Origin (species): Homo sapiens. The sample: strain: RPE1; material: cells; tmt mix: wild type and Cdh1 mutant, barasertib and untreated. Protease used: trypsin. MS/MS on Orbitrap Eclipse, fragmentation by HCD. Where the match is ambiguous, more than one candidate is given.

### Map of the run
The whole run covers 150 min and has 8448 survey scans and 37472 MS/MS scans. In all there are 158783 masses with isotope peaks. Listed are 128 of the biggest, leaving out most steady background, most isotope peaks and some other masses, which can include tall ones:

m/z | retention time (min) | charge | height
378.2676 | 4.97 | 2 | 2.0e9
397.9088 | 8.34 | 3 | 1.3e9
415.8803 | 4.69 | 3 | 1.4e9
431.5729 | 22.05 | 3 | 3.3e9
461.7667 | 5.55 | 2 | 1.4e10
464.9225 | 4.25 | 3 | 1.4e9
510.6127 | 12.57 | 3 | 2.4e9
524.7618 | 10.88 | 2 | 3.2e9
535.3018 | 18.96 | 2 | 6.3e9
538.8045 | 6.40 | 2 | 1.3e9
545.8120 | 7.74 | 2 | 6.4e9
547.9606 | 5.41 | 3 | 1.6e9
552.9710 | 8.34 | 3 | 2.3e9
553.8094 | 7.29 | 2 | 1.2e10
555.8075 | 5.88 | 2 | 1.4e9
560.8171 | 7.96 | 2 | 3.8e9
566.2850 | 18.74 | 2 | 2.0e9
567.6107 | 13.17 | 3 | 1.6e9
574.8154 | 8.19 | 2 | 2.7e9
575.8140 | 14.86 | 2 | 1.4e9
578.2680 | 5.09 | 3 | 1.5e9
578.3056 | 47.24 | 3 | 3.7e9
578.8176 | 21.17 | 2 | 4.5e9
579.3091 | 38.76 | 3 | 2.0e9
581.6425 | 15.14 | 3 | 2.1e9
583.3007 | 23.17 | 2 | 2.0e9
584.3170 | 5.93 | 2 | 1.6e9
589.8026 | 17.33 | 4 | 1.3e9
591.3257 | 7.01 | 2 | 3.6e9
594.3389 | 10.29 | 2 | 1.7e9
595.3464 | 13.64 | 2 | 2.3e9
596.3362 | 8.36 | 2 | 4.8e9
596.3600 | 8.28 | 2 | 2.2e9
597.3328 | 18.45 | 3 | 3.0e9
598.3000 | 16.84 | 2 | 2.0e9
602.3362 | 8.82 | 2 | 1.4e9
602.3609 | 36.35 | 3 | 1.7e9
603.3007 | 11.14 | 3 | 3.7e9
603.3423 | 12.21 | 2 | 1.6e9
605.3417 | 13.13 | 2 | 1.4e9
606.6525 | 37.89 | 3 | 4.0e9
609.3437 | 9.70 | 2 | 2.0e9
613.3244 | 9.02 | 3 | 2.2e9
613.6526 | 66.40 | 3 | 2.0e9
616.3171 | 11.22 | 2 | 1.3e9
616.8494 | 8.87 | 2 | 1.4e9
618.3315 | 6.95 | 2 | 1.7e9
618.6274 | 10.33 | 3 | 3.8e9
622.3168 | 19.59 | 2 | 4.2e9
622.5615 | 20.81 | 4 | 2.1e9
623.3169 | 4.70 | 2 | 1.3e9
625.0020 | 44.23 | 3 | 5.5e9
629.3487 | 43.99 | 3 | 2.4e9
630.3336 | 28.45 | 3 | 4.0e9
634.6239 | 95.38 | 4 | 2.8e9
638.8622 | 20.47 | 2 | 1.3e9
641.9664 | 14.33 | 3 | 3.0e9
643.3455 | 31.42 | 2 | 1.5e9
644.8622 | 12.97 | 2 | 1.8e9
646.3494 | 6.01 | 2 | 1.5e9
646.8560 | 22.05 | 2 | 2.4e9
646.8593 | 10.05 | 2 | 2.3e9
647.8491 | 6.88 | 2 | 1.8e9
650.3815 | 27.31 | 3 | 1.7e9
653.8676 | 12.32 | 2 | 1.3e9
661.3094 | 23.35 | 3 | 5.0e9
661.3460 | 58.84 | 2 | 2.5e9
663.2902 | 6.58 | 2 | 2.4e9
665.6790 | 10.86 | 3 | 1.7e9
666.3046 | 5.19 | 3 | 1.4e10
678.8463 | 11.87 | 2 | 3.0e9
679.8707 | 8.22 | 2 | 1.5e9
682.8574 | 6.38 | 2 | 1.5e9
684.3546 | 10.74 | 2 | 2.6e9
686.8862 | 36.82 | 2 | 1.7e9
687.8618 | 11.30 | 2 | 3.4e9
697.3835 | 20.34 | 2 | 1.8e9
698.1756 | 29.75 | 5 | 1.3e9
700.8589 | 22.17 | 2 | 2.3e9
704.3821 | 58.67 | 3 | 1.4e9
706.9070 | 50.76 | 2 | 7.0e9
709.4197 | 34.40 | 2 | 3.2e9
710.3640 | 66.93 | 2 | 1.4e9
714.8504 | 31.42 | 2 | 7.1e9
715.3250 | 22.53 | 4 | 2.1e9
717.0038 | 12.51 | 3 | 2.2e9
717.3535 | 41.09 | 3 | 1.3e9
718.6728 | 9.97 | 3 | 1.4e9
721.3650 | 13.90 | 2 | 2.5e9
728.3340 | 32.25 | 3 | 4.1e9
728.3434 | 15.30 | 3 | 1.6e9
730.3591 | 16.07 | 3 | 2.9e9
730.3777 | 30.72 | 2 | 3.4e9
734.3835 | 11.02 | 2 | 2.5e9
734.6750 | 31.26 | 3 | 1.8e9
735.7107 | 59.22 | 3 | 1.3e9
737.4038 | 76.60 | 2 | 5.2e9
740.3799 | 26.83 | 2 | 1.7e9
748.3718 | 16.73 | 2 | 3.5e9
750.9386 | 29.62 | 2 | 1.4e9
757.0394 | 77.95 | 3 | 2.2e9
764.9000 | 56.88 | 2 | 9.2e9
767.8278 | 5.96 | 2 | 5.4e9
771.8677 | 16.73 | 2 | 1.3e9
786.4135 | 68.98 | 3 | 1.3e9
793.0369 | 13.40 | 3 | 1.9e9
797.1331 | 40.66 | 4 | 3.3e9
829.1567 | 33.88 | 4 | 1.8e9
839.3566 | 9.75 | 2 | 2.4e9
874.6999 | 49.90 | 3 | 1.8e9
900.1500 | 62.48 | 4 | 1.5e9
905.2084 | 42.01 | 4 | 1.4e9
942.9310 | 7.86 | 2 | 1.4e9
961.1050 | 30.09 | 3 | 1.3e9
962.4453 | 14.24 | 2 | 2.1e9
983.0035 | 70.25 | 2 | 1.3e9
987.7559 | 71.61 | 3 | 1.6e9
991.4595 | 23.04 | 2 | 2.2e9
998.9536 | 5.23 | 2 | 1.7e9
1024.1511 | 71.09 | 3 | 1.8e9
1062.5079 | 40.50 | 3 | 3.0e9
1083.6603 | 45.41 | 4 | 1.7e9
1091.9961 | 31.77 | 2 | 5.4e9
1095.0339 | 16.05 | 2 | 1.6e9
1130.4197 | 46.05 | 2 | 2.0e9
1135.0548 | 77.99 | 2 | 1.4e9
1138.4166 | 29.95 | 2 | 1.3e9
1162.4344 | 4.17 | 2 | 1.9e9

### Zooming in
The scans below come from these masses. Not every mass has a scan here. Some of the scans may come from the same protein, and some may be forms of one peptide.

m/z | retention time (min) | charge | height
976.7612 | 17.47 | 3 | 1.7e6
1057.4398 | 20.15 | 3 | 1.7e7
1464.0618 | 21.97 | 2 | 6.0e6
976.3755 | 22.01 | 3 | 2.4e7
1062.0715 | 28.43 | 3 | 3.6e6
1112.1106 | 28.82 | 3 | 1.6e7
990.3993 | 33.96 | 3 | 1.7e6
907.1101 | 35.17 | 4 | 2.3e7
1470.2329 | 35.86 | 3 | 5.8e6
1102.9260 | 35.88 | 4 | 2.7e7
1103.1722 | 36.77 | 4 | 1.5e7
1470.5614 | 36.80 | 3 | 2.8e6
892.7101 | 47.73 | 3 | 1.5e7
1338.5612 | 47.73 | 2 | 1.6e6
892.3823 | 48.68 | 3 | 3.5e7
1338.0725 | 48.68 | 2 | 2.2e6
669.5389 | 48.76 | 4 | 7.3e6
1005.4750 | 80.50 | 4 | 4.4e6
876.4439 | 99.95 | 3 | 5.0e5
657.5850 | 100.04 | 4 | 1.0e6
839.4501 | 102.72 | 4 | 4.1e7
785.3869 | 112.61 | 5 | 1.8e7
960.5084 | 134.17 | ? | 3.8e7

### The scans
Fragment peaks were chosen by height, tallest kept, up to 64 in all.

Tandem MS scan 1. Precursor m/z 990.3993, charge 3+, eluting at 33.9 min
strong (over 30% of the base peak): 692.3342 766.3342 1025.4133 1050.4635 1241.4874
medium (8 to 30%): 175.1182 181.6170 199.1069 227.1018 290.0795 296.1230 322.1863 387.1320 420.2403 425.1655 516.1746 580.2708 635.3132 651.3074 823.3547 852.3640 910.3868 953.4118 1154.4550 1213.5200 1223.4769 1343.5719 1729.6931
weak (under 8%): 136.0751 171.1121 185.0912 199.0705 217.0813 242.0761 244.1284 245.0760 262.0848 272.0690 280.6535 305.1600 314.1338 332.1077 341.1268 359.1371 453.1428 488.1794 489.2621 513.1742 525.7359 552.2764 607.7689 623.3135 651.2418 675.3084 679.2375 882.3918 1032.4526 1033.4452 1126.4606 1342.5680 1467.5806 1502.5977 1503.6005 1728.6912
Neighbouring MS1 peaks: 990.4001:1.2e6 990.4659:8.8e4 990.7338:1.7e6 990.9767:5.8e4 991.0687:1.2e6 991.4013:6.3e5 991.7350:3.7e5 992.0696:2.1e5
Explained peaks: 175.1182 y1+ +R, 322.1863 y2+ +F, 635.3132 y5+ +PSE, 692.3342 y6+ +G, 852.3640 y7+ +C[+57.0215], 953.4118 y8+ +T, 1050.4635 y9+ +P, 525.7359 y9++, 1213.5200 y10+ +Y, 1342.5680 y11+ +E, 1502.5977 y12+ +C[+57.0215], 1728.6912 y14+ +PE, 420.2403 b1+ +[+304.2071]-D, 580.2708 b2+ +C[+57.0215], 651.3074 b3+ +A, 766.3342 b4+ +D, 823.3547 b5+ +G, 910.3868 b6+ +S, 1025.4133 b7+ +D, 1154.4550 b8+ +E, 1241.4874 b9+ +S, 1467.5806 b11+ +PE, 305.1600 y2-NH3+, 675.3084 y6-NH3+, 1032.4526 y9-H2O+, 1033.4452 y9-NH3+, 1223.4769 b9-H2O+, 552.2764 a2+, 623.3135 a3+, 882.3918 a6+, 1126.4606 a8+, 171.1121 int. PT-CO, 185.0912 int. SP, 199.0705 int. ES-H2O, 199.1069 int. PT, 217.0813 int. ES, 227.1018 int. PE, 245.0760 int. DE, 262.0848 int. TC[+57.0215], 272.0690 int. EC[+57.0215]-H2O, 290.0795 int. EC[+57.0215], 296.1230 int. ESP-H2O, 314.1338 int. ESP, 332.1077 int. SDE, 341.1268 int. PTC[+57.0215]-H2O, 359.1371 int. PTC[+57.0215], 387.1320 int. PEC[+57.0215], 453.1428 int. C[+57.0215]EY, 516.1746 int. PEC[+57.0215]E, 679.2375 int. PEC[+57.0215]EY, 136.0751 imm(Y), 1343.5719 y11+ isotope, 1503.6005 y12+ isotope, 1729.6931 y14+ isotope
Best candidate: [+304.2071]-DC[+57.0215]ADGSDESPEC[+57.0215]EYPTC[+57.0215]GPSEFR, 99%

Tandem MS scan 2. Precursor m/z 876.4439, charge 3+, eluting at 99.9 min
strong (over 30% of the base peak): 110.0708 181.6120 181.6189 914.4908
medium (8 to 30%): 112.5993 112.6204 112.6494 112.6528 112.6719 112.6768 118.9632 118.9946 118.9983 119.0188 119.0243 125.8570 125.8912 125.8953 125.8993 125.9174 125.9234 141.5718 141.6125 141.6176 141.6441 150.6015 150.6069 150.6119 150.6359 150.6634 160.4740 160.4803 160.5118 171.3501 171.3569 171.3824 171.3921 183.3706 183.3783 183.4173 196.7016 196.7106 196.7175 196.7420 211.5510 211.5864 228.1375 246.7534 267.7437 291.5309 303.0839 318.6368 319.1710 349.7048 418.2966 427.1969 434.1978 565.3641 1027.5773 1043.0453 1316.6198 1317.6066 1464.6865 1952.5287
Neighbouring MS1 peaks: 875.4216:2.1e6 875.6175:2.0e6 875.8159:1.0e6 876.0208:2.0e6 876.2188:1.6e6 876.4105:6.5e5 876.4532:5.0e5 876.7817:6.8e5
Explained peaks: 319.1710 y3+ +GSR, 434.1978 y4+ +D, 1316.6198 y12+, 418.2966 b1+ +[+304.2071]-I, 565.3641 b2+ +F, 914.4908 b5+ +FSD, 1027.5773 b6+ +I, 110.0708 imm(H)
Best candidate: [+304.2071]-IFFSDIHFGNIQQINDDGSR, 90%

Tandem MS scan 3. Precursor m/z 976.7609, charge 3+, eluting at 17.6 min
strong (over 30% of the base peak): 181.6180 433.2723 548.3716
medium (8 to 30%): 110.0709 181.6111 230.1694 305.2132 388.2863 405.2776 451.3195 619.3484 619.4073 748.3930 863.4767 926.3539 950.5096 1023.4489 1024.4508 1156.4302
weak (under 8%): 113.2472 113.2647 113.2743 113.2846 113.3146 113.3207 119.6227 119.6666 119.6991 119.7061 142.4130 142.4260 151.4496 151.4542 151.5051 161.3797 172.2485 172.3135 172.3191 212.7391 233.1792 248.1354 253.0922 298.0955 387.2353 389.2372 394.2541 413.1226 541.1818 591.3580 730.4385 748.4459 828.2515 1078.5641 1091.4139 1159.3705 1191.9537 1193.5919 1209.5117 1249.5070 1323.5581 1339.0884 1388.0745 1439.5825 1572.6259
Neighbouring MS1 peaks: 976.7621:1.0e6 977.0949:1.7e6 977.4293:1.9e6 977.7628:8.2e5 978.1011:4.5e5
Explained peaks: 451.3195 y1+ +K[+304.2071], 548.3716 y2+ +P, 619.4073 y3+ +A, 748.4459 y4+ +E, 863.4767 y5+ +D, 950.5096 y6+ +S, 1078.5641 y7+ +Q, 1193.5919 y8+ +D, 433.2723 b1+ +[+304.2071]-Q, 619.3484 b2+ +W, 748.3930 b3+ +E, 1023.4489 b5+ +C[+57.0215]D, 1209.5117 b7+ +GE, 1323.5581 b8+ +N, 730.4385 y4-H2O+, 405.2776 a1+, 591.3580 a2+, 253.0922 int. HD, 298.0955 int. C[+57.0215]H, 413.1226 int. DC[+57.0215]H, 541.1818 int. C[+57.0215]HDQ, 110.0709 imm(H), 305.2132 cleaved tag
Best candidate: [+304.2071]-QWEC[+57.0215]DGENDC[+57.0215]HDQSDEAPK[+304.2071], 99%

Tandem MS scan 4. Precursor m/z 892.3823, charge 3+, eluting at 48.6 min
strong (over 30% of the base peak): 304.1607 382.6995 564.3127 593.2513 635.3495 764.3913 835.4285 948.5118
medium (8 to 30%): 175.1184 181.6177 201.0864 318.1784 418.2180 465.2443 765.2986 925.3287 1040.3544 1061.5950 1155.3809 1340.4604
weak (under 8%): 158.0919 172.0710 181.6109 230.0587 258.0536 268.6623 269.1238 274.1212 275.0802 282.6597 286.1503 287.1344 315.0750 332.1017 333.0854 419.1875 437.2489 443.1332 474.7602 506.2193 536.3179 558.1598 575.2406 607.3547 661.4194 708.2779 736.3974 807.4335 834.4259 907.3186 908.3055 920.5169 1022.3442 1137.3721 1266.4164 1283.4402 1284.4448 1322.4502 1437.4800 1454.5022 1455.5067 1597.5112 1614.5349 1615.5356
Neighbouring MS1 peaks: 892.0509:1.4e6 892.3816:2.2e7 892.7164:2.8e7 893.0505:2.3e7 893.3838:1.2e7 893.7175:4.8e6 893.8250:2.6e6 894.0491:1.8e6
Explained peaks: 175.1184 y1+ +R, 304.1607 y2+ +E, 419.1875 y3+ +D, 506.2193 y4+ +S, 593.2513 y5+ +S, 708.2779 y6+ +D, 765.2986 y7+ +G, 925.3287 y8+ +C[+57.0215], 1040.3544 y9+ +D, 1155.3809 y10+ +D, 1283.4402 y11+ +Q, 1340.4604 y12+ +G, 1454.5022 y13+ +N, 1614.5349 y14+ +C[+57.0215], 465.2443 b1+ +[+304.2071]-C[+57.0215], 564.3127 b2+ +V, 635.3495 b3+ +A, 764.3913 b4+ +E, 835.4285 b5+ +A, 948.5118 b6+ +L, 1061.5950 b7+ +L, 158.0919 y1-NH3+, 286.1503 y2-H2O+, 287.1344 y2-NH3+, 575.2406 y5-H2O+, 907.3186 y8-H2O+, 908.3055 y8-NH3+, 1022.3442 y9-H2O+, 1137.3721 y10-H2O+, 1266.4164 y11-NH3+, 1322.4502 y12-H2O+, 1437.4800 y13-NH3+, 1597.5112 y14-NH3+, 437.2489 a1+, 536.3179 a2+, 607.3547 a3+, 736.3974 a4+, 807.4335 a5+, 920.5169 a6+, 172.0710 int. NG, 201.0864 int. AE, 274.1212 int. LC[+57.0215], 275.0802 int. C[+57.0215]N, 332.1017 int. C[+57.0215]NG, 333.0854 int. DC[+57.0215]G, 1284.4448 y11+ isotope, 1455.5067 y13+ isotope, 1615.5356 y14+ isotope
Best candidate: [+304.2071]-C[+57.0215]VAEALLC[+57.0215]NGQDDC[+57.0215]GDSSDER, 99%

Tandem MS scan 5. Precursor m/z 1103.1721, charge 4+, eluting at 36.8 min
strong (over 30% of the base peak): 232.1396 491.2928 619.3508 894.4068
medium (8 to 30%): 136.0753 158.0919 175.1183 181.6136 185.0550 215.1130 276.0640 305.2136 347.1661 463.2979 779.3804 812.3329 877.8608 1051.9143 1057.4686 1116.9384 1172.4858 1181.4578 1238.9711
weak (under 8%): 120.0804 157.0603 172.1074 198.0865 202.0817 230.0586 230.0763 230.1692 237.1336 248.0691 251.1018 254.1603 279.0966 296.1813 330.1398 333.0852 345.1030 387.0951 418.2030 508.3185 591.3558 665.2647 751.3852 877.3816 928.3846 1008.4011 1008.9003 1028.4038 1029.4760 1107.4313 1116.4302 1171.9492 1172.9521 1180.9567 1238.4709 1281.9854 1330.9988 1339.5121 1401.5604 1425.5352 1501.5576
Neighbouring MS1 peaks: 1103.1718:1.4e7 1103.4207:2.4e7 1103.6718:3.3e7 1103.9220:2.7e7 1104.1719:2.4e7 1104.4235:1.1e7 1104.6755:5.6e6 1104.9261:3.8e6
Explained peaks: 175.1183 y1+ +R, 232.1396 y2+ +G, 347.1661 y3+ +N[+0.9840], 418.2030 y4+ +A, 665.2647 y6+ +SC[+57.0215], 812.3329 y7+ +F, 1028.4038 y9+ +SE, 1501.5576 y13+, 877.8608 y15++ +PR, 928.3846 y16++ +T, 1008.4011 y17++ +C[+57.0215], 1051.9143 y18++ +S, 1116.4302 y19++ +E, 1180.9567 y20++ +E, 1238.4709 y21++ +D, 1281.9854 y22++ +S, 491.2928 b1+ +[+304.2071]-W, 619.3508 b2+ +Q, 779.3804 b3+ +C[+57.0215], 894.4068 b4+ +D, 1057.4686 b5+ +Y, 1172.4858 b6+ +D, 1401.5604 b8+ +ND, 158.0919 y1-NH3+, 215.1130 y2-NH3+, 330.1398 y3-NH3+, 1107.4313 y19-H2O++, 1171.9492 y20-H2O++, 877.3816 b4-NH3+, 463.2979 a1+, 591.3558 a2+, 751.3852 a3+, 1029.4760 a5+, 202.0817 int. NS, 230.0586 int. SC[+57.0215]-H2O, 230.0763 int. DN, 248.0691 int. SC[+57.0215], 251.1018 int. DY-CO, 254.1603 int. PR, 276.0640 int. C[+57.0215]D, 279.0966 int. DY, 333.0852 int. DC[+57.0215]G, 345.1030 int. DND, 120.0804 imm(F), 136.0753 imm(Y), 305.2136 cleaved tag, 1008.9003 y17++ isotope, 1116.9384 y19++ isotope, 1181.4578 y20++ isotope, 1238.9711 y21++ isotope
Best candidate: [+304.2071]-WQC[+57.0215]DYDNDC[+57.0215]GDNSDEESC[+57.0215]TPRPC[+57.0215]SESEFSC[+57.0215]AN[+0.9840]GR, 99%

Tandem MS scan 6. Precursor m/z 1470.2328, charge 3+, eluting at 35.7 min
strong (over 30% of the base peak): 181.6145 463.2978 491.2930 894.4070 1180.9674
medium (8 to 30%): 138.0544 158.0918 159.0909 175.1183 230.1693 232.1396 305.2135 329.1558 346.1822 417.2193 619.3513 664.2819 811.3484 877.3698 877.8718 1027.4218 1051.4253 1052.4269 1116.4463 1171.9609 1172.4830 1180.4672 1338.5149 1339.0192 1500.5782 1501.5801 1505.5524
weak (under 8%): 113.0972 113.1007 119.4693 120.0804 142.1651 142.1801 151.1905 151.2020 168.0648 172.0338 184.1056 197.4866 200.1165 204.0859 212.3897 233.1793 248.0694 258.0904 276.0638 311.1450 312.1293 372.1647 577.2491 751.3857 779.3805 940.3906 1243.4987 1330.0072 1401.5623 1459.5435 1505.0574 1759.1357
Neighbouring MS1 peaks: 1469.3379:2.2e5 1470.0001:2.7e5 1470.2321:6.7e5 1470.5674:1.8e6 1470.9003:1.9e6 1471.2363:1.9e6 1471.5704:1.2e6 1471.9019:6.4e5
Compared with scan 5, this peptide measures about 0.98 Da lighter. Recurring here: that scan's b1+, b2+, b3+, b4+, b8+, y1+ and y2+. Moved by the same mass: scan 5's y3+ to 346.1822, y4+ to 417.2193, y6+ to 664.2819, y7+ to 811.3484, y9+ to 1027.4218.
Explained peaks: 175.1183 y1+ +R, 232.1396 y2+ +G, 346.1822 y3+ +N, 417.2193 y4+ +A, 577.2491 y5+ +C[+57.0215], 664.2819 y6+ +S, 811.3484 y7+ +F, 940.3906 y8+ +E, 1027.4218 y9+ +S, 1243.4987 y11+ +SE, 1500.5782 y13+ +PC[+57.0215], 877.3698 y15++ +PR, 1051.4253 y18++ +SC[+57.0215]T, 1180.4672 y20++ +EE, 1338.5149 y23++ +NSD, 491.2930 b1+ +[+304.2071]-W, 619.3513 b2+ +Q, 779.3805 b3+ +C[+57.0215], 894.4070 b4+ +D, 1401.5623 b8+, 158.0918 y1-NH3+, 329.1558 y3-NH3+, 1171.9609 y20-NH3++, 1330.0072 y23-NH3++, 463.2978 a1+, 751.3857 a3+, 248.0694 int. SC[+57.0215], 258.0904 int. PC[+57.0215], 276.0638 int. C[+57.0215]D, 120.0804 imm(F), 159.0909 imm(W), 305.2135 cleaved tag, 877.8718 y15++ isotope, 1339.0192 y23++ isotope, 1501.5801 y13+ isotope
Best candidate: [+304.2071]-WQC[+57.0215]DYDNDC[+57.0215]GDNSDEESC[+57.0215]TPRPC[+57.0215]SESEFSC[+57.0215]ANGR, 99%

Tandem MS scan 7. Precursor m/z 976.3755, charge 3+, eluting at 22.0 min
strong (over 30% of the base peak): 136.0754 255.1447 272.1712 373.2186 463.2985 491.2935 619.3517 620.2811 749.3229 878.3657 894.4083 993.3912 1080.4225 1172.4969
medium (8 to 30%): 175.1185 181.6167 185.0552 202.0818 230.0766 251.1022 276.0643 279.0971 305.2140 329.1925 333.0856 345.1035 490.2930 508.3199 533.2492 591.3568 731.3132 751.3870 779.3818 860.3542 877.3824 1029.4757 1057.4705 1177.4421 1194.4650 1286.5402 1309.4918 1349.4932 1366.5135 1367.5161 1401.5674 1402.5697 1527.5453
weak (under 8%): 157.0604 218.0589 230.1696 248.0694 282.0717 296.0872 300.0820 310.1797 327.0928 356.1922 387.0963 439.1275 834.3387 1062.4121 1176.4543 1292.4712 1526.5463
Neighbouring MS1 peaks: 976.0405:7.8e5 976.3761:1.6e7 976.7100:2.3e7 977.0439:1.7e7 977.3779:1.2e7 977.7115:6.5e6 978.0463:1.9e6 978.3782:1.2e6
Against scan 6, this peptide measures about 1481.57 Da lighter. Shared peaks include scan 6's b1+, b2+, b3+, b4+, b8+ and y1+.
Explained peaks: 175.1185 y1+ +R, 272.1712 y2+ +P, 373.2186 y3+ +T, 533.2492 y4+ +C[+57.0215], 620.2811 y5+ +S, 749.3229 y6+ +E, 878.3657 y7+ +E, 993.3912 y8+ +D, 1080.4225 y9+ +S, 1194.4650 y10+ +N, 1309.4918 y11+ +D, 1366.5135 y12+ +G, 1526.5463 y13+ +C[+57.0215], 491.2935 b1+ +[+304.2071]-W, 619.3517 b2+ +Q, 779.3818 b3+ +C[+57.0215], 894.4083 b4+ +D, 1057.4705 b5+ +Y, 1172.4969 b6+ +D, 1286.5402 b7+ +N, 1401.5674 b8+ +D, 255.1447 y2-NH3+, 356.1922 y3-NH3+, 731.3132 y6-H2O+, 860.3542 y7-H2O+, 1062.4121 y9-H2O+, 1176.4543 y10-H2O+, 1177.4421 y10-NH3+, 1292.4712 y11-NH3+, 1349.4932 y12-NH3+, 877.3824 b4-NH3+, 463.2985 a1+, 591.3568 a2+, 751.3870 a3+, 1029.4757 a5+, 202.0818 int. NS, 218.0589 int. C[+57.0215]G, 230.0766 int. DN, 248.0694 int. SC[+57.0215], 251.1022 int. DY-CO, 276.0643 int. C[+57.0215]D, 279.0971 int. DY, 333.0856 int. DC[+57.0215]G, 345.1035 int. DND, 439.1275 int. C[+57.0215]DY, 136.0754 imm(Y), 305.2140 cleaved tag, 1367.5161 y12+ isotope, 1402.5697 b8+ isotope, 1527.5453 y13+ isotope
Best candidate: [+304.2071]-WQC[+57.0215]DYDNDC[+57.0215]GDNSDEESC[+57.0215]TPR, 99%

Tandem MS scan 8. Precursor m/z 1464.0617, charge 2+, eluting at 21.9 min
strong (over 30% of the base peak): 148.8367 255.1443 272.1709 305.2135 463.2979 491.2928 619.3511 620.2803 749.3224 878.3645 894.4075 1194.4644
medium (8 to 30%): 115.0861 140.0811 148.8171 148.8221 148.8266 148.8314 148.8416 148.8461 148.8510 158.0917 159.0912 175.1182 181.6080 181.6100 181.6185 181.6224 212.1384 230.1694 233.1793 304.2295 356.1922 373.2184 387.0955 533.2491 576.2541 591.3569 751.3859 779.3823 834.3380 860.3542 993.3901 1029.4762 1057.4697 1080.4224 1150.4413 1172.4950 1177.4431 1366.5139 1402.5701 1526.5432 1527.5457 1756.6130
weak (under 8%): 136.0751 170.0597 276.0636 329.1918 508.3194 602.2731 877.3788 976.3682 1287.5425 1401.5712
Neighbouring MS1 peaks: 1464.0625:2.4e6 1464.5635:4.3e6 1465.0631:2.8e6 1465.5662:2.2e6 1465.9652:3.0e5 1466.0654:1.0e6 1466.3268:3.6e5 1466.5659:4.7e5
Same neutral mass as scan 7, at another charge and at about the same time. Recurring here: that scan's y5+, y6+, y7+, y8+, y9+, y10+, y12+ and y13+.
Explained peaks: 175.1182 y1+ +R, 272.1709 y2+ +P, 373.2184 y3+ +T, 533.2491 y4+ +C[+57.0215], 620.2803 y5+ +S, 749.3224 y6+ +E, 878.3645 y7+ +E, 993.3901 y8+ +D, 1080.4224 y9+ +S, 1194.4644 y10+ +N, 1366.5139 y12+ +GD, 1526.5432 y13+ +C[+57.0215], 491.2928 b1+ +[+304.2071]-W, 619.3511 b2+ +Q, 779.3823 b3+ +C[+57.0215], 894.4075 b4+ +D, 1057.4697 b5+ +Y, 1172.4950 b6+ +D, 1401.5712 b8+ +ND, 158.0917 y1-NH3+, 255.1443 y2-NH3+, 356.1922 y3-NH3+, 602.2731 y5-H2O+, 860.3542 y7-H2O+, 976.3682 y8-NH3+, 1177.4431 y10-NH3+, 877.3788 b4-NH3+, 463.2979 a1+, 591.3569 a2+, 751.3859 a3+, 1029.4762 a5+, 276.0636 int. C[+57.0215]D, 136.0751 imm(Y), 159.0912 imm(W), 305.2135 cleaved tag, 1402.5701 b8+ isotope, 1527.5457 y13+ isotope
Best candidate: [+304.2071]-WQC[+57.0215]DYDNDC[+57.0215]GDNSDEESC[+57.0215]TPR, 99%

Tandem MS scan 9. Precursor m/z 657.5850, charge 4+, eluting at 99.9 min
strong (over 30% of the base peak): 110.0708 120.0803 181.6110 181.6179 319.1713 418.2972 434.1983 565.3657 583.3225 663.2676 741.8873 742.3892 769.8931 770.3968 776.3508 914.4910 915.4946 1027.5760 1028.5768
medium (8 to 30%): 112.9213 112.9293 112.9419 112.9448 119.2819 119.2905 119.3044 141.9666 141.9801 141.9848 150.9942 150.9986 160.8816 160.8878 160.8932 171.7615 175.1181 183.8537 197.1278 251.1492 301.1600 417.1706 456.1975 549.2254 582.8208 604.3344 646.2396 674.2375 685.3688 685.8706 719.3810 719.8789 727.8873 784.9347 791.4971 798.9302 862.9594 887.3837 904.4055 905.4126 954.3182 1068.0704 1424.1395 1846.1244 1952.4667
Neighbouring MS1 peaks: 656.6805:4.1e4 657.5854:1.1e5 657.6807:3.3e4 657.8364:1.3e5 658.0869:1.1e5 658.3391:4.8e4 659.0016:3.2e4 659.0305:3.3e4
Same neutral mass as scan 2, at another charge and at about the same time. Recurring here: scan 2's b1+, b2+, b5+, b6+, y3+ and y4+.
Explained peaks: 175.1181 y1+ +R, 319.1713 y3+ +GS, 434.1983 y4+ +D, 549.2254 y5+ +D, 663.2676 y6+ +N, 776.3508 y7+ +I, 904.4055 y8+ +Q, 418.2972 b1+ +[+304.2071]-I, 565.3657 b2+ +F, 914.4910 b5+ +FSD, 1027.5760 b6+ +I, 582.8208 b7++ +H, 741.8873 b10++ +FGN, 301.1600 y3-H2O+, 417.1706 y4-NH3+, 646.2396 y6-NH3+, 887.3837 y8-NH3+, 251.1492 int. IH, 456.1975 int. HFGN, 110.0708 imm(H), 120.0803 imm(F), 742.3892 b10++ isotope, 1028.5768 b6+ isotope
Best candidate: [+304.2071]-IFFSDIHFGNIQQINDDGSR, 99%

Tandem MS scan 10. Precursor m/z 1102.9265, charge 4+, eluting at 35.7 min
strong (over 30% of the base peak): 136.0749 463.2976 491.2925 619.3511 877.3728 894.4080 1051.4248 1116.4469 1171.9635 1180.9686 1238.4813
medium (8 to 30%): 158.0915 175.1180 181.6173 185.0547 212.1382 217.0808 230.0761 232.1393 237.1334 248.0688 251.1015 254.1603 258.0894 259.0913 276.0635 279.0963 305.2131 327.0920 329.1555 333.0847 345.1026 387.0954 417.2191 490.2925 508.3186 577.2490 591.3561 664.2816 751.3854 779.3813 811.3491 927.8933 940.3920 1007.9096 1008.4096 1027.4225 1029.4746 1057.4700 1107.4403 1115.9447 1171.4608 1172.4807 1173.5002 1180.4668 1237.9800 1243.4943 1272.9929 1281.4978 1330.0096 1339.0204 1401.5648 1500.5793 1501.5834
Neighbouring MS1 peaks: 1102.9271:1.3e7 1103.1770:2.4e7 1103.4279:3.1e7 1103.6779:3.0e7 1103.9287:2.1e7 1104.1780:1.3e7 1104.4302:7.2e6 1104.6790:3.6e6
The same neutral mass as scan 6, in a different charge state and at about the same time. The peaks in common include that scan's y7+, y8+, y9+, y11+, y13+, y15++, y18++ and y20++.
Explained peaks: 175.1180 y1+ +R, 232.1393 y2+ +G, 417.2191 y4+ +AN, 577.2490 y5+ +C[+57.0215], 664.2816 y6+ +S, 811.3491 y7+ +F, 940.3920 y8+ +E, 1027.4225 y9+ +S, 1243.4943 y11+ +SE, 1500.5793 y13+ +PC[+57.0215], 877.3728 y15++ +PR, 927.8933 y16++ +T, 1007.9096 y17++ +C[+57.0215], 1051.4248 y18++ +S, 1115.9447 y19++ +E, 1180.4668 y20++ +E, 1237.9800 y21++ +D, 1281.4978 y22++ +S, 491.2925 b1+ +[+304.2071]-W, 619.3511 b2+ +Q, 779.3813 b3+ +C[+57.0215], 894.4080 b4+ +D, 1057.4700 b5+ +Y, 1401.5648 b8+ +DND, 158.0915 y1-NH3+, 329.1555 y3-NH3+, 1107.4403 y19-NH3++, 1171.4608 y20-H2O++, 1171.9635 y20-NH3++, 1272.9929 y22-NH3++, 1330.0096 y23-NH3++, 463.2976 a1+, 591.3561 a2+, 751.3854 a3+, 1029.4746 a5+, 217.0808 int. ES, 230.0761 int. DN, 248.0688 int. SC[+57.0215], 251.1015 int. DY-CO, 254.1603 int. PR, 258.0894 int. PC[+57.0215], 259.0913 int. EE, 276.0635 int. C[+57.0215]D, 279.0963 int. DY, 333.0847 int. DC[+57.0215]G, 345.1026 int. DND, 136.0749 imm(Y), 305.2131 cleaved tag, 1008.4096 y17++ isotope, 1180.9686 y20++ isotope, 1501.5834 y13+ isotope
Best candidate: [+304.2071]-WQC[+57.0215]DYDNDC[+57.0215]GDNSDEESC[+57.0215]TPRPC[+57.0215]SESEFSC[+57.0215]ANGR, 99%

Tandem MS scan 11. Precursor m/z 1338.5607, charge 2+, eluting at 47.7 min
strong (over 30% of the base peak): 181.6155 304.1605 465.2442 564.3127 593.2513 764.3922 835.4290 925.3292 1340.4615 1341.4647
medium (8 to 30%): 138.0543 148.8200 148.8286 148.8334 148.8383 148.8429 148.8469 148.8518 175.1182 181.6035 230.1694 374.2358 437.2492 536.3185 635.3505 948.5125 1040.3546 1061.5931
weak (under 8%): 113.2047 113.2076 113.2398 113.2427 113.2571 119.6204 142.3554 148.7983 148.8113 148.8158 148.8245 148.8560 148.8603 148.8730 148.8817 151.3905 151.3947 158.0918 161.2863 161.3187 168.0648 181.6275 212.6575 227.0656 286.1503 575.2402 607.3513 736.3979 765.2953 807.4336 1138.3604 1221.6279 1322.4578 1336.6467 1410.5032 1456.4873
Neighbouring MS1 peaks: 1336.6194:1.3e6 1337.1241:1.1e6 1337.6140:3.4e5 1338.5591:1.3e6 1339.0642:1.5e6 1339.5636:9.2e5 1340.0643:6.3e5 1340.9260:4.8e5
Compared with scan 4, the neutral mass is about 0.98 Da heavier. Recurring here: scan 4's b7+, y1+, y2+, y5+, y7+, y8+, y9+ and y12+.
Explained peaks: 175.1182 y1+ +R, 304.1605 y2+ +E, 593.2513 y5+ +SSD, 765.2953 y7+ +GD, 925.3292 y8+ +C[+57.0215], 1040.3546 y9+ +D, 1340.4615 y12+ +GQD, 465.2442 b1+ +[+304.2071]-C[+57.0215], 564.3127 b2+ +V, 635.3505 b3+ +A, 764.3922 b4+ +E, 835.4290 b5+ +A, 948.5125 b6+ +L, 1061.5931 b7+ +L, 1221.6279 b8+ +C[+57.0215], 1336.6467 b9+ +N[+0.9840], 158.0918 y1-NH3+, 286.1503 y2-H2O+, 575.2402 y5-H2O+, 1138.3604 y10-NH3+, 1322.4578 y12-H2O+, 437.2492 a1+, 536.3185 a2+, 607.3513 a3+, 736.3979 a4+, 807.4336 a5+, 1341.4647 y12+ isotope
Best candidate: [+304.2071]-C[+57.0215]VAEALLC[+57.0215]N[+0.9840]GQDDC[+57.0215]GDSSDER, 90%

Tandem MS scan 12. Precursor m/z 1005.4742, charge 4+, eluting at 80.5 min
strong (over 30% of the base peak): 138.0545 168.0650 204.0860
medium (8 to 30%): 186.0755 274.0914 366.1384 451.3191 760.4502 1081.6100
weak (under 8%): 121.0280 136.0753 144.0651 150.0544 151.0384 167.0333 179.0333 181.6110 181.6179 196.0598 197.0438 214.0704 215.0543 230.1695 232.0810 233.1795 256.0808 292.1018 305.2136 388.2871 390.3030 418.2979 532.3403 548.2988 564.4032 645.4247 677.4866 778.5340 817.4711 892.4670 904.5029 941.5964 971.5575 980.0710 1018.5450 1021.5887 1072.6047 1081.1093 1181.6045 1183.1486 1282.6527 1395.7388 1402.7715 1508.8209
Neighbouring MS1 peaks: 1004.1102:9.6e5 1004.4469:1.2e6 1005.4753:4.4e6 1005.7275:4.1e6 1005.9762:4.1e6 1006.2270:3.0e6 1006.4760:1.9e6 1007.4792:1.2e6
Explained peaks: 451.3191 y1+ +K[+304.2071], 564.4032 y2+ +L, 677.4866 y3+ +L, 778.5340 y4+ +T, 941.5964 y5+ +Y, 418.2979 b1+ +[+304.2071]-L, 532.3403 b2+ +N, 645.4247 b3+ +L, 760.4502 b4+ +D, 817.4711 b5+ +G, 904.5029 b6+ +S, 1018.5450 b7+ +N, 1181.6045 b8+ +Y, 1282.6527 b9+ +T, 1395.7388 b10+ +L, 1508.8209 b11+ +L, 390.3030 a1+, 138.0545 HexNAc fragment oxonium, 144.0651 HexNAc fragment oxonium, 168.0650 HexNAc-2H2O oxonium, 186.0755 HexNAc-H2O oxonium, 204.0860 HexNAc oxonium, 274.0914 NeuAc-H2O oxonium, 292.1018 NeuAc oxonium, 366.1384 HexHexNAc oxonium, 980.0710 Y0++, 1081.6100 Y1++, 1183.1486 Y2++, 136.0753 imm(Y), 305.2136 cleaved tag
Best candidate: [+304.2071]-LNLDGSNYTLLK[+304.2071] plus an N-glycan near 2060 Da; its composition is open, 90%

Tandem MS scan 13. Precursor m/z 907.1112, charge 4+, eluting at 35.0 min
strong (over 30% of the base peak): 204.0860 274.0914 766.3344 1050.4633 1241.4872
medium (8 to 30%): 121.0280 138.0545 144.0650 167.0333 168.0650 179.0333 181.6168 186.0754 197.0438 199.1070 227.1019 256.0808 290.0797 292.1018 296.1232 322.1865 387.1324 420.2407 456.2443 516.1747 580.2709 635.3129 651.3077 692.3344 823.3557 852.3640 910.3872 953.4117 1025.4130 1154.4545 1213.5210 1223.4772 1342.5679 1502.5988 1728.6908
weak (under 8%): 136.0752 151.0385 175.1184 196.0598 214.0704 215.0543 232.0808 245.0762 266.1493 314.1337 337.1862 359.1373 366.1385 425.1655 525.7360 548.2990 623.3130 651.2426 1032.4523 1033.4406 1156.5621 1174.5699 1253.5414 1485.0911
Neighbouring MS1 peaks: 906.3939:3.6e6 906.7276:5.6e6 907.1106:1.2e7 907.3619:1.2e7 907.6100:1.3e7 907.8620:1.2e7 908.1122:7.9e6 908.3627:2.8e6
Explained peaks: 175.1184 y1+ +R, 322.1865 y2+ +F, 635.3129 y5+ +PSE, 692.3344 y6+ +G, 852.3640 y7+ +C[+57.0215], 953.4117 y8+ +T, 1050.4633 y9+ +P, 525.7360 y9++, 1213.5210 y10+ +Y, 1342.5679 y11+ +E, 1502.5988 y12+ +C[+57.0215], 1728.6908 y14+ +PE, 420.2407 b1+ +[+304.2071]-D, 580.2709 b2+ +C[+57.0215], 651.3077 b3+ +A, 766.3344 b4+ +D, 823.3557 b5+ +G, 910.3872 b6+ +S, 1025.4130 b7+ +D, 1154.4545 b8+ +E, 1241.4872 b9+ +S, 1032.4523 y9-H2O+, 1033.4406 y9-NH3+, 1223.4772 b9-H2O+, 623.3130 a3+, 138.0545 HexNAc fragment oxonium, 144.0650 HexNAc fragment oxonium, 168.0650 HexNAc-2H2O oxonium, 186.0754 HexNAc-H2O oxonium, 204.0860 HexNAc oxonium, 274.0914 NeuAc-H2O oxonium, 292.1018 NeuAc oxonium, 366.1385 HexHexNAc oxonium, 1485.0911 Y0++, 199.1070 int. PT, 227.1019 int. PE, 245.0762 int. DE, 290.0797 int. EC[+57.0215], 296.1232 int. ESP-H2O, 314.1337 int. ESP, 359.1373 int. PTC[+57.0215], 387.1324 int. PEC[+57.0215], 516.1747 int. PEC[+57.0215]E, 136.0752 imm(Y)
Best candidate: [+304.2071]-DC[+57.0215]ADGSDESPEC[+57.0215]EYPTC[+57.0215]GPSEFR with O-linked sugar of composition HexNAc1Hex1NeuAc1 (+656.228 Da) (unlocalised), 90%

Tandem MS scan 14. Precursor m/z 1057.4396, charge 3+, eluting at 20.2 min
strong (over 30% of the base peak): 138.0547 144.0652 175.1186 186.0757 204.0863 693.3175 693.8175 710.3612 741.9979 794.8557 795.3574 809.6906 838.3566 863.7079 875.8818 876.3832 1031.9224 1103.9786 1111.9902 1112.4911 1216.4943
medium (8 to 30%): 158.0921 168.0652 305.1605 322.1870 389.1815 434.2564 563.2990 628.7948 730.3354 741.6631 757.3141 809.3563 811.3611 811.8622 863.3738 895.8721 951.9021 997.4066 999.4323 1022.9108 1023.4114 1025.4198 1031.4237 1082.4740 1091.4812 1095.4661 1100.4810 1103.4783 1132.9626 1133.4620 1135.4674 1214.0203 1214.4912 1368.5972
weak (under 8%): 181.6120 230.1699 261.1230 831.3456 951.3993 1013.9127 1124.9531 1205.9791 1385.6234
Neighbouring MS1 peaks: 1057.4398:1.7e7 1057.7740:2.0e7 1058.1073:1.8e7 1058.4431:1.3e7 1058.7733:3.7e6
Explained peaks: 175.1186 y1+ +R, 322.1870 y2+ +F, 710.3612 y5+ +PYQ, 999.4323 y7+ +C[+57.0215]E, 1100.4810 y8+ +T, 628.7948 y9++ +R, 1385.6234 y10+ +E, 693.3175 y10++, 434.2564 b1+ +[+304.2071]-E, 563.2990 b2+ +E, 838.3566 b4+ +C[+57.0215]D, 757.3141 b9++, 951.3993 b12++ +PYQ, 158.0921 y1-NH3+, 305.1605 y2-NH3+, 1082.4740 y8-H2O+, 1368.5972 y10-NH3+, 138.0547 HexNAc fragment oxonium, 144.0652 HexNAc fragment oxonium, 168.0652 HexNAc-2H2O oxonium, 186.0757 HexNAc-H2O oxonium, 204.0863 HexNAc oxonium, 741.6631 Y0+++, 809.3563 Y1+++, 1111.9902 Y0++, 261.1230 int. PY, 389.1815 int. PYQ, 693.8175 y10++ isotope, 951.9021 b12++ isotope, 1112.4911 Y0++ isotope
Best candidate: [+304.2071]-EEC[+57.0215]DERT[+947.3230]C[+57.0215]EPYQFR, 90%

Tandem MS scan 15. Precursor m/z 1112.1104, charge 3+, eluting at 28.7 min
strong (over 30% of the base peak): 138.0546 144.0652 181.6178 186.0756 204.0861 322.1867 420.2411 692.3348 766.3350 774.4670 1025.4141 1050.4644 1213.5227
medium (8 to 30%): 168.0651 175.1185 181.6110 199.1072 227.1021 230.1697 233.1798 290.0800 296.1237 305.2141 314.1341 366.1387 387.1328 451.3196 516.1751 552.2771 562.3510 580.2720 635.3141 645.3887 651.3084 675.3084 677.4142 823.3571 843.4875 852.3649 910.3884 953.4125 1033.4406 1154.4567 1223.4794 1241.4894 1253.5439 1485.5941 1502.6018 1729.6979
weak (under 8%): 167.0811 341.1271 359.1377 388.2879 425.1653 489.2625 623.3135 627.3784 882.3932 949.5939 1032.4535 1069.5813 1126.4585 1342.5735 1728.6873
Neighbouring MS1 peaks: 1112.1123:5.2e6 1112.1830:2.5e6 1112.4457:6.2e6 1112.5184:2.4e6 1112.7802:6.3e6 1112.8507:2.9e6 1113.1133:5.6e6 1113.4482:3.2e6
Explained peaks: no assignments
Best candidate: not identified

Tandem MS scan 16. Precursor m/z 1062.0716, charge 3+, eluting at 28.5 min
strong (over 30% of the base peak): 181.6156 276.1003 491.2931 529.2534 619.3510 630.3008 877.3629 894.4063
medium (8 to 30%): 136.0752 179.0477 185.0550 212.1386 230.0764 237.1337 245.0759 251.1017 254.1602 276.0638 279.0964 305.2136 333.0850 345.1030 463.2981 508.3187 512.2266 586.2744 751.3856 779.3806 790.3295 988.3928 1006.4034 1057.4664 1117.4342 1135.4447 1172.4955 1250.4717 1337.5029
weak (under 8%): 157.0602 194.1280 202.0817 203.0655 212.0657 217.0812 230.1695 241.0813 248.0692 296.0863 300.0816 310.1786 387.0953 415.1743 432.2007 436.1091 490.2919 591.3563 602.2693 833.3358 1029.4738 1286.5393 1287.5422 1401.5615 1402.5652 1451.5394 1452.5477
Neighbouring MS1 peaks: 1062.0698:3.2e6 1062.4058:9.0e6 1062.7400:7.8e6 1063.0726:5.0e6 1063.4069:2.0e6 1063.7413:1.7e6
Against scan 8, the neutral mass is about 257.08 Da heavier. Recurring here: that scan's b1+, b2+, b3+, b4+, b5+, b6+ and b8+. Shifted by that mass: scan 8's y1+ to 432.2007 (y3+ here), y2+ to 529.2534 (y4+ here), y3+ to 630.3008 (y5+ here), y4+ to 790.3295 (y6+ here), y5+ to 877.3629 (y7+ here).
Explained peaks: 179.0477 y1+ +C[+57.0215], 276.1003 y2+ +P, 432.2007 y3+ +R, 529.2534 y4+ +P, 630.3008 y5+ +T, 790.3295 y6+ +C[+57.0215], 877.3629 y7+ +S, 1006.4034 y8+ +E, 1135.4447 y9+ +E, 1250.4717 y10+ +D, 1337.5029 y11+ +S, 1451.5394 y12+ +N, 491.2931 b1+ +[+304.2071]-W, 619.3510 b2+ +Q, 779.3806 b3+ +C[+57.0215], 894.4063 b4+ +D, 1057.4664 b5+ +Y, 1172.4955 b6+ +D, 1286.5393 b7+ +N, 1401.5615 b8+ +D, 415.1743 y3-NH3+, 512.2266 y4-NH3+, 988.3928 y8-H2O+, 1117.4342 y9-H2O+, 463.2981 a1+, 591.3563 a2+, 751.3856 a3+, 1029.4738 a5+, 185.0550 int. SD-H2O, 202.0817 int. NS, 203.0655 int. SD, 217.0812 int. ES, 230.0764 int. DN, 245.0759 int. DE, 248.0692 int. SC[+57.0215], 251.1017 int. DY-CO, 254.1602 int. PR, 276.0638 int. C[+57.0215]D, 279.0964 int. DY, 333.0850 int. DC[+57.0215]G, 345.1030 int. DND, 136.0752 imm(Y), 305.2136 cleaved tag, 1287.5422 b7+ isotope, 1402.5652 b8+ isotope, 1452.5477 y12+ isotope
Best candidate: [+304.2071]-WQC[+57.0215]DYDNDC[+57.0215]GDNSDEESC[+57.0215]TPRPC[+57.0215], 99%

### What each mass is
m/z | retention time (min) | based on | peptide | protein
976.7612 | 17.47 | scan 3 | [+304.2071]-QWEC[+57.0215]DGENDC[+57.0215]HDQSDEAPK[+304.2071] | LRP1
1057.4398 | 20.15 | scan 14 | [+304.2071]-EEC[+57.0215]DERT[+947.3230]C[+57.0215]EPYQFR | LRP1
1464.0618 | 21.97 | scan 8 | [+304.2071]-WQC[+57.0215]DYDNDC[+57.0215]GDNSDEESC[+57.0215]TPR | LRP1
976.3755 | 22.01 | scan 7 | [+304.2071]-WQC[+57.0215]DYDNDC[+57.0215]GDNSDEESC[+57.0215]TPR | LRP1
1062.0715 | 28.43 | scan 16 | [+304.2071]-WQC[+57.0215]DYDNDC[+57.0215]GDNSDEESC[+57.0215]TPRPC[+57.0215] | LRP1
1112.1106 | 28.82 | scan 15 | not assigned | -
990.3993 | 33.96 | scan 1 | [+304.2071]-DC[+57.0215]ADGSDESPEC[+57.0215]EYPTC[+57.0215]GPSEFR | LRP1
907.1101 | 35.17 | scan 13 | [+304.2071]-DC[+57.0215]ADGSDESPEC[+57.0215]EYPTC[+57.0215]GPSEFR + O-linked sugar of composition HexNAc1Hex1NeuAc1 (+656.228 Da) (site open) | LRP1
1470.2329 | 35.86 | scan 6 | [+304.2071]-WQC[+57.0215]DYDNDC[+57.0215]GDNSDEESC[+57.0215]TPRPC[+57.0215]SESEFSC[+57.0215]ANGR | LRP1
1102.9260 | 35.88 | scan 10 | [+304.2071]-WQC[+57.0215]DYDNDC[+57.0215]GDNSDEESC[+57.0215]TPRPC[+57.0215]SESEFSC[+57.0215]ANGR | LRP1
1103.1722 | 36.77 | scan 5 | [+304.2071]-WQC[+57.0215]DYDNDC[+57.0215]GDNSDEESC[+57.0215]TPRPC[+57.0215]SESEFSC[+57.0215]AN[+0.9840]GR | LRP1
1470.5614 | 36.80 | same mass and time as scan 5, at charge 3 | [+304.2071]-WQC[+57.0215]DYDNDC[+57.0215]GDNSDEESC[+57.0215]TPRPC[+57.0215]SESEFSC[+57.0215]AN[+0.9840]GR | LRP1
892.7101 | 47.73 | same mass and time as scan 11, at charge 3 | [+304.2071]-C[+57.0215]VAEALLC[+57.0215]N[+0.9840]GQDDC[+57.0215]GDSSDER | LRP1
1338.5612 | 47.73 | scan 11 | [+304.2071]-C[+57.0215]VAEALLC[+57.0215]N[+0.9840]GQDDC[+57.0215]GDSSDER | LRP1
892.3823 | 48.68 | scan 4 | [+304.2071]-C[+57.0215]VAEALLC[+57.0215]NGQDDC[+57.0215]GDSSDER | LRP1
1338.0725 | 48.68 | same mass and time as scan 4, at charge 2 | [+304.2071]-C[+57.0215]VAEALLC[+57.0215]NGQDDC[+57.0215]GDSSDER | LRP1
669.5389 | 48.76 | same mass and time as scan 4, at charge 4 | [+304.2071]-C[+57.0215]VAEALLC[+57.0215]NGQDDC[+57.0215]GDSSDER | LRP1
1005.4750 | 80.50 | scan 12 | [+304.2071]-LNLDGSNYTLLK[+304.2071] carrying about 2060 Da of N-glycan of unsettled composition | LRP1
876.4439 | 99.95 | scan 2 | [+304.2071]-IFFSDIHFGNIQQINDDGSR | LRP1
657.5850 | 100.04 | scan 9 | [+304.2071]-IFFSDIHFGNIQQINDDGSR | LRP1
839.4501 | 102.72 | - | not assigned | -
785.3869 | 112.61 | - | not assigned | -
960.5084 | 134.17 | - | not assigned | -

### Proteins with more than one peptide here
- Scans 1, 2, 3, 4, 5, 6, 7, 8, 9, 10, 11, 12, 13, 14 and 16: 9 peptides of Prolow-density lipoprotein receptor-related protein 1 (LRP1, Q07954). These scans cover residues 2255-2274, 2842-2864, 2875-2893, 2917-2937, 3042-3053, 3529-3542 and 3553-3586 of its 4544 residues.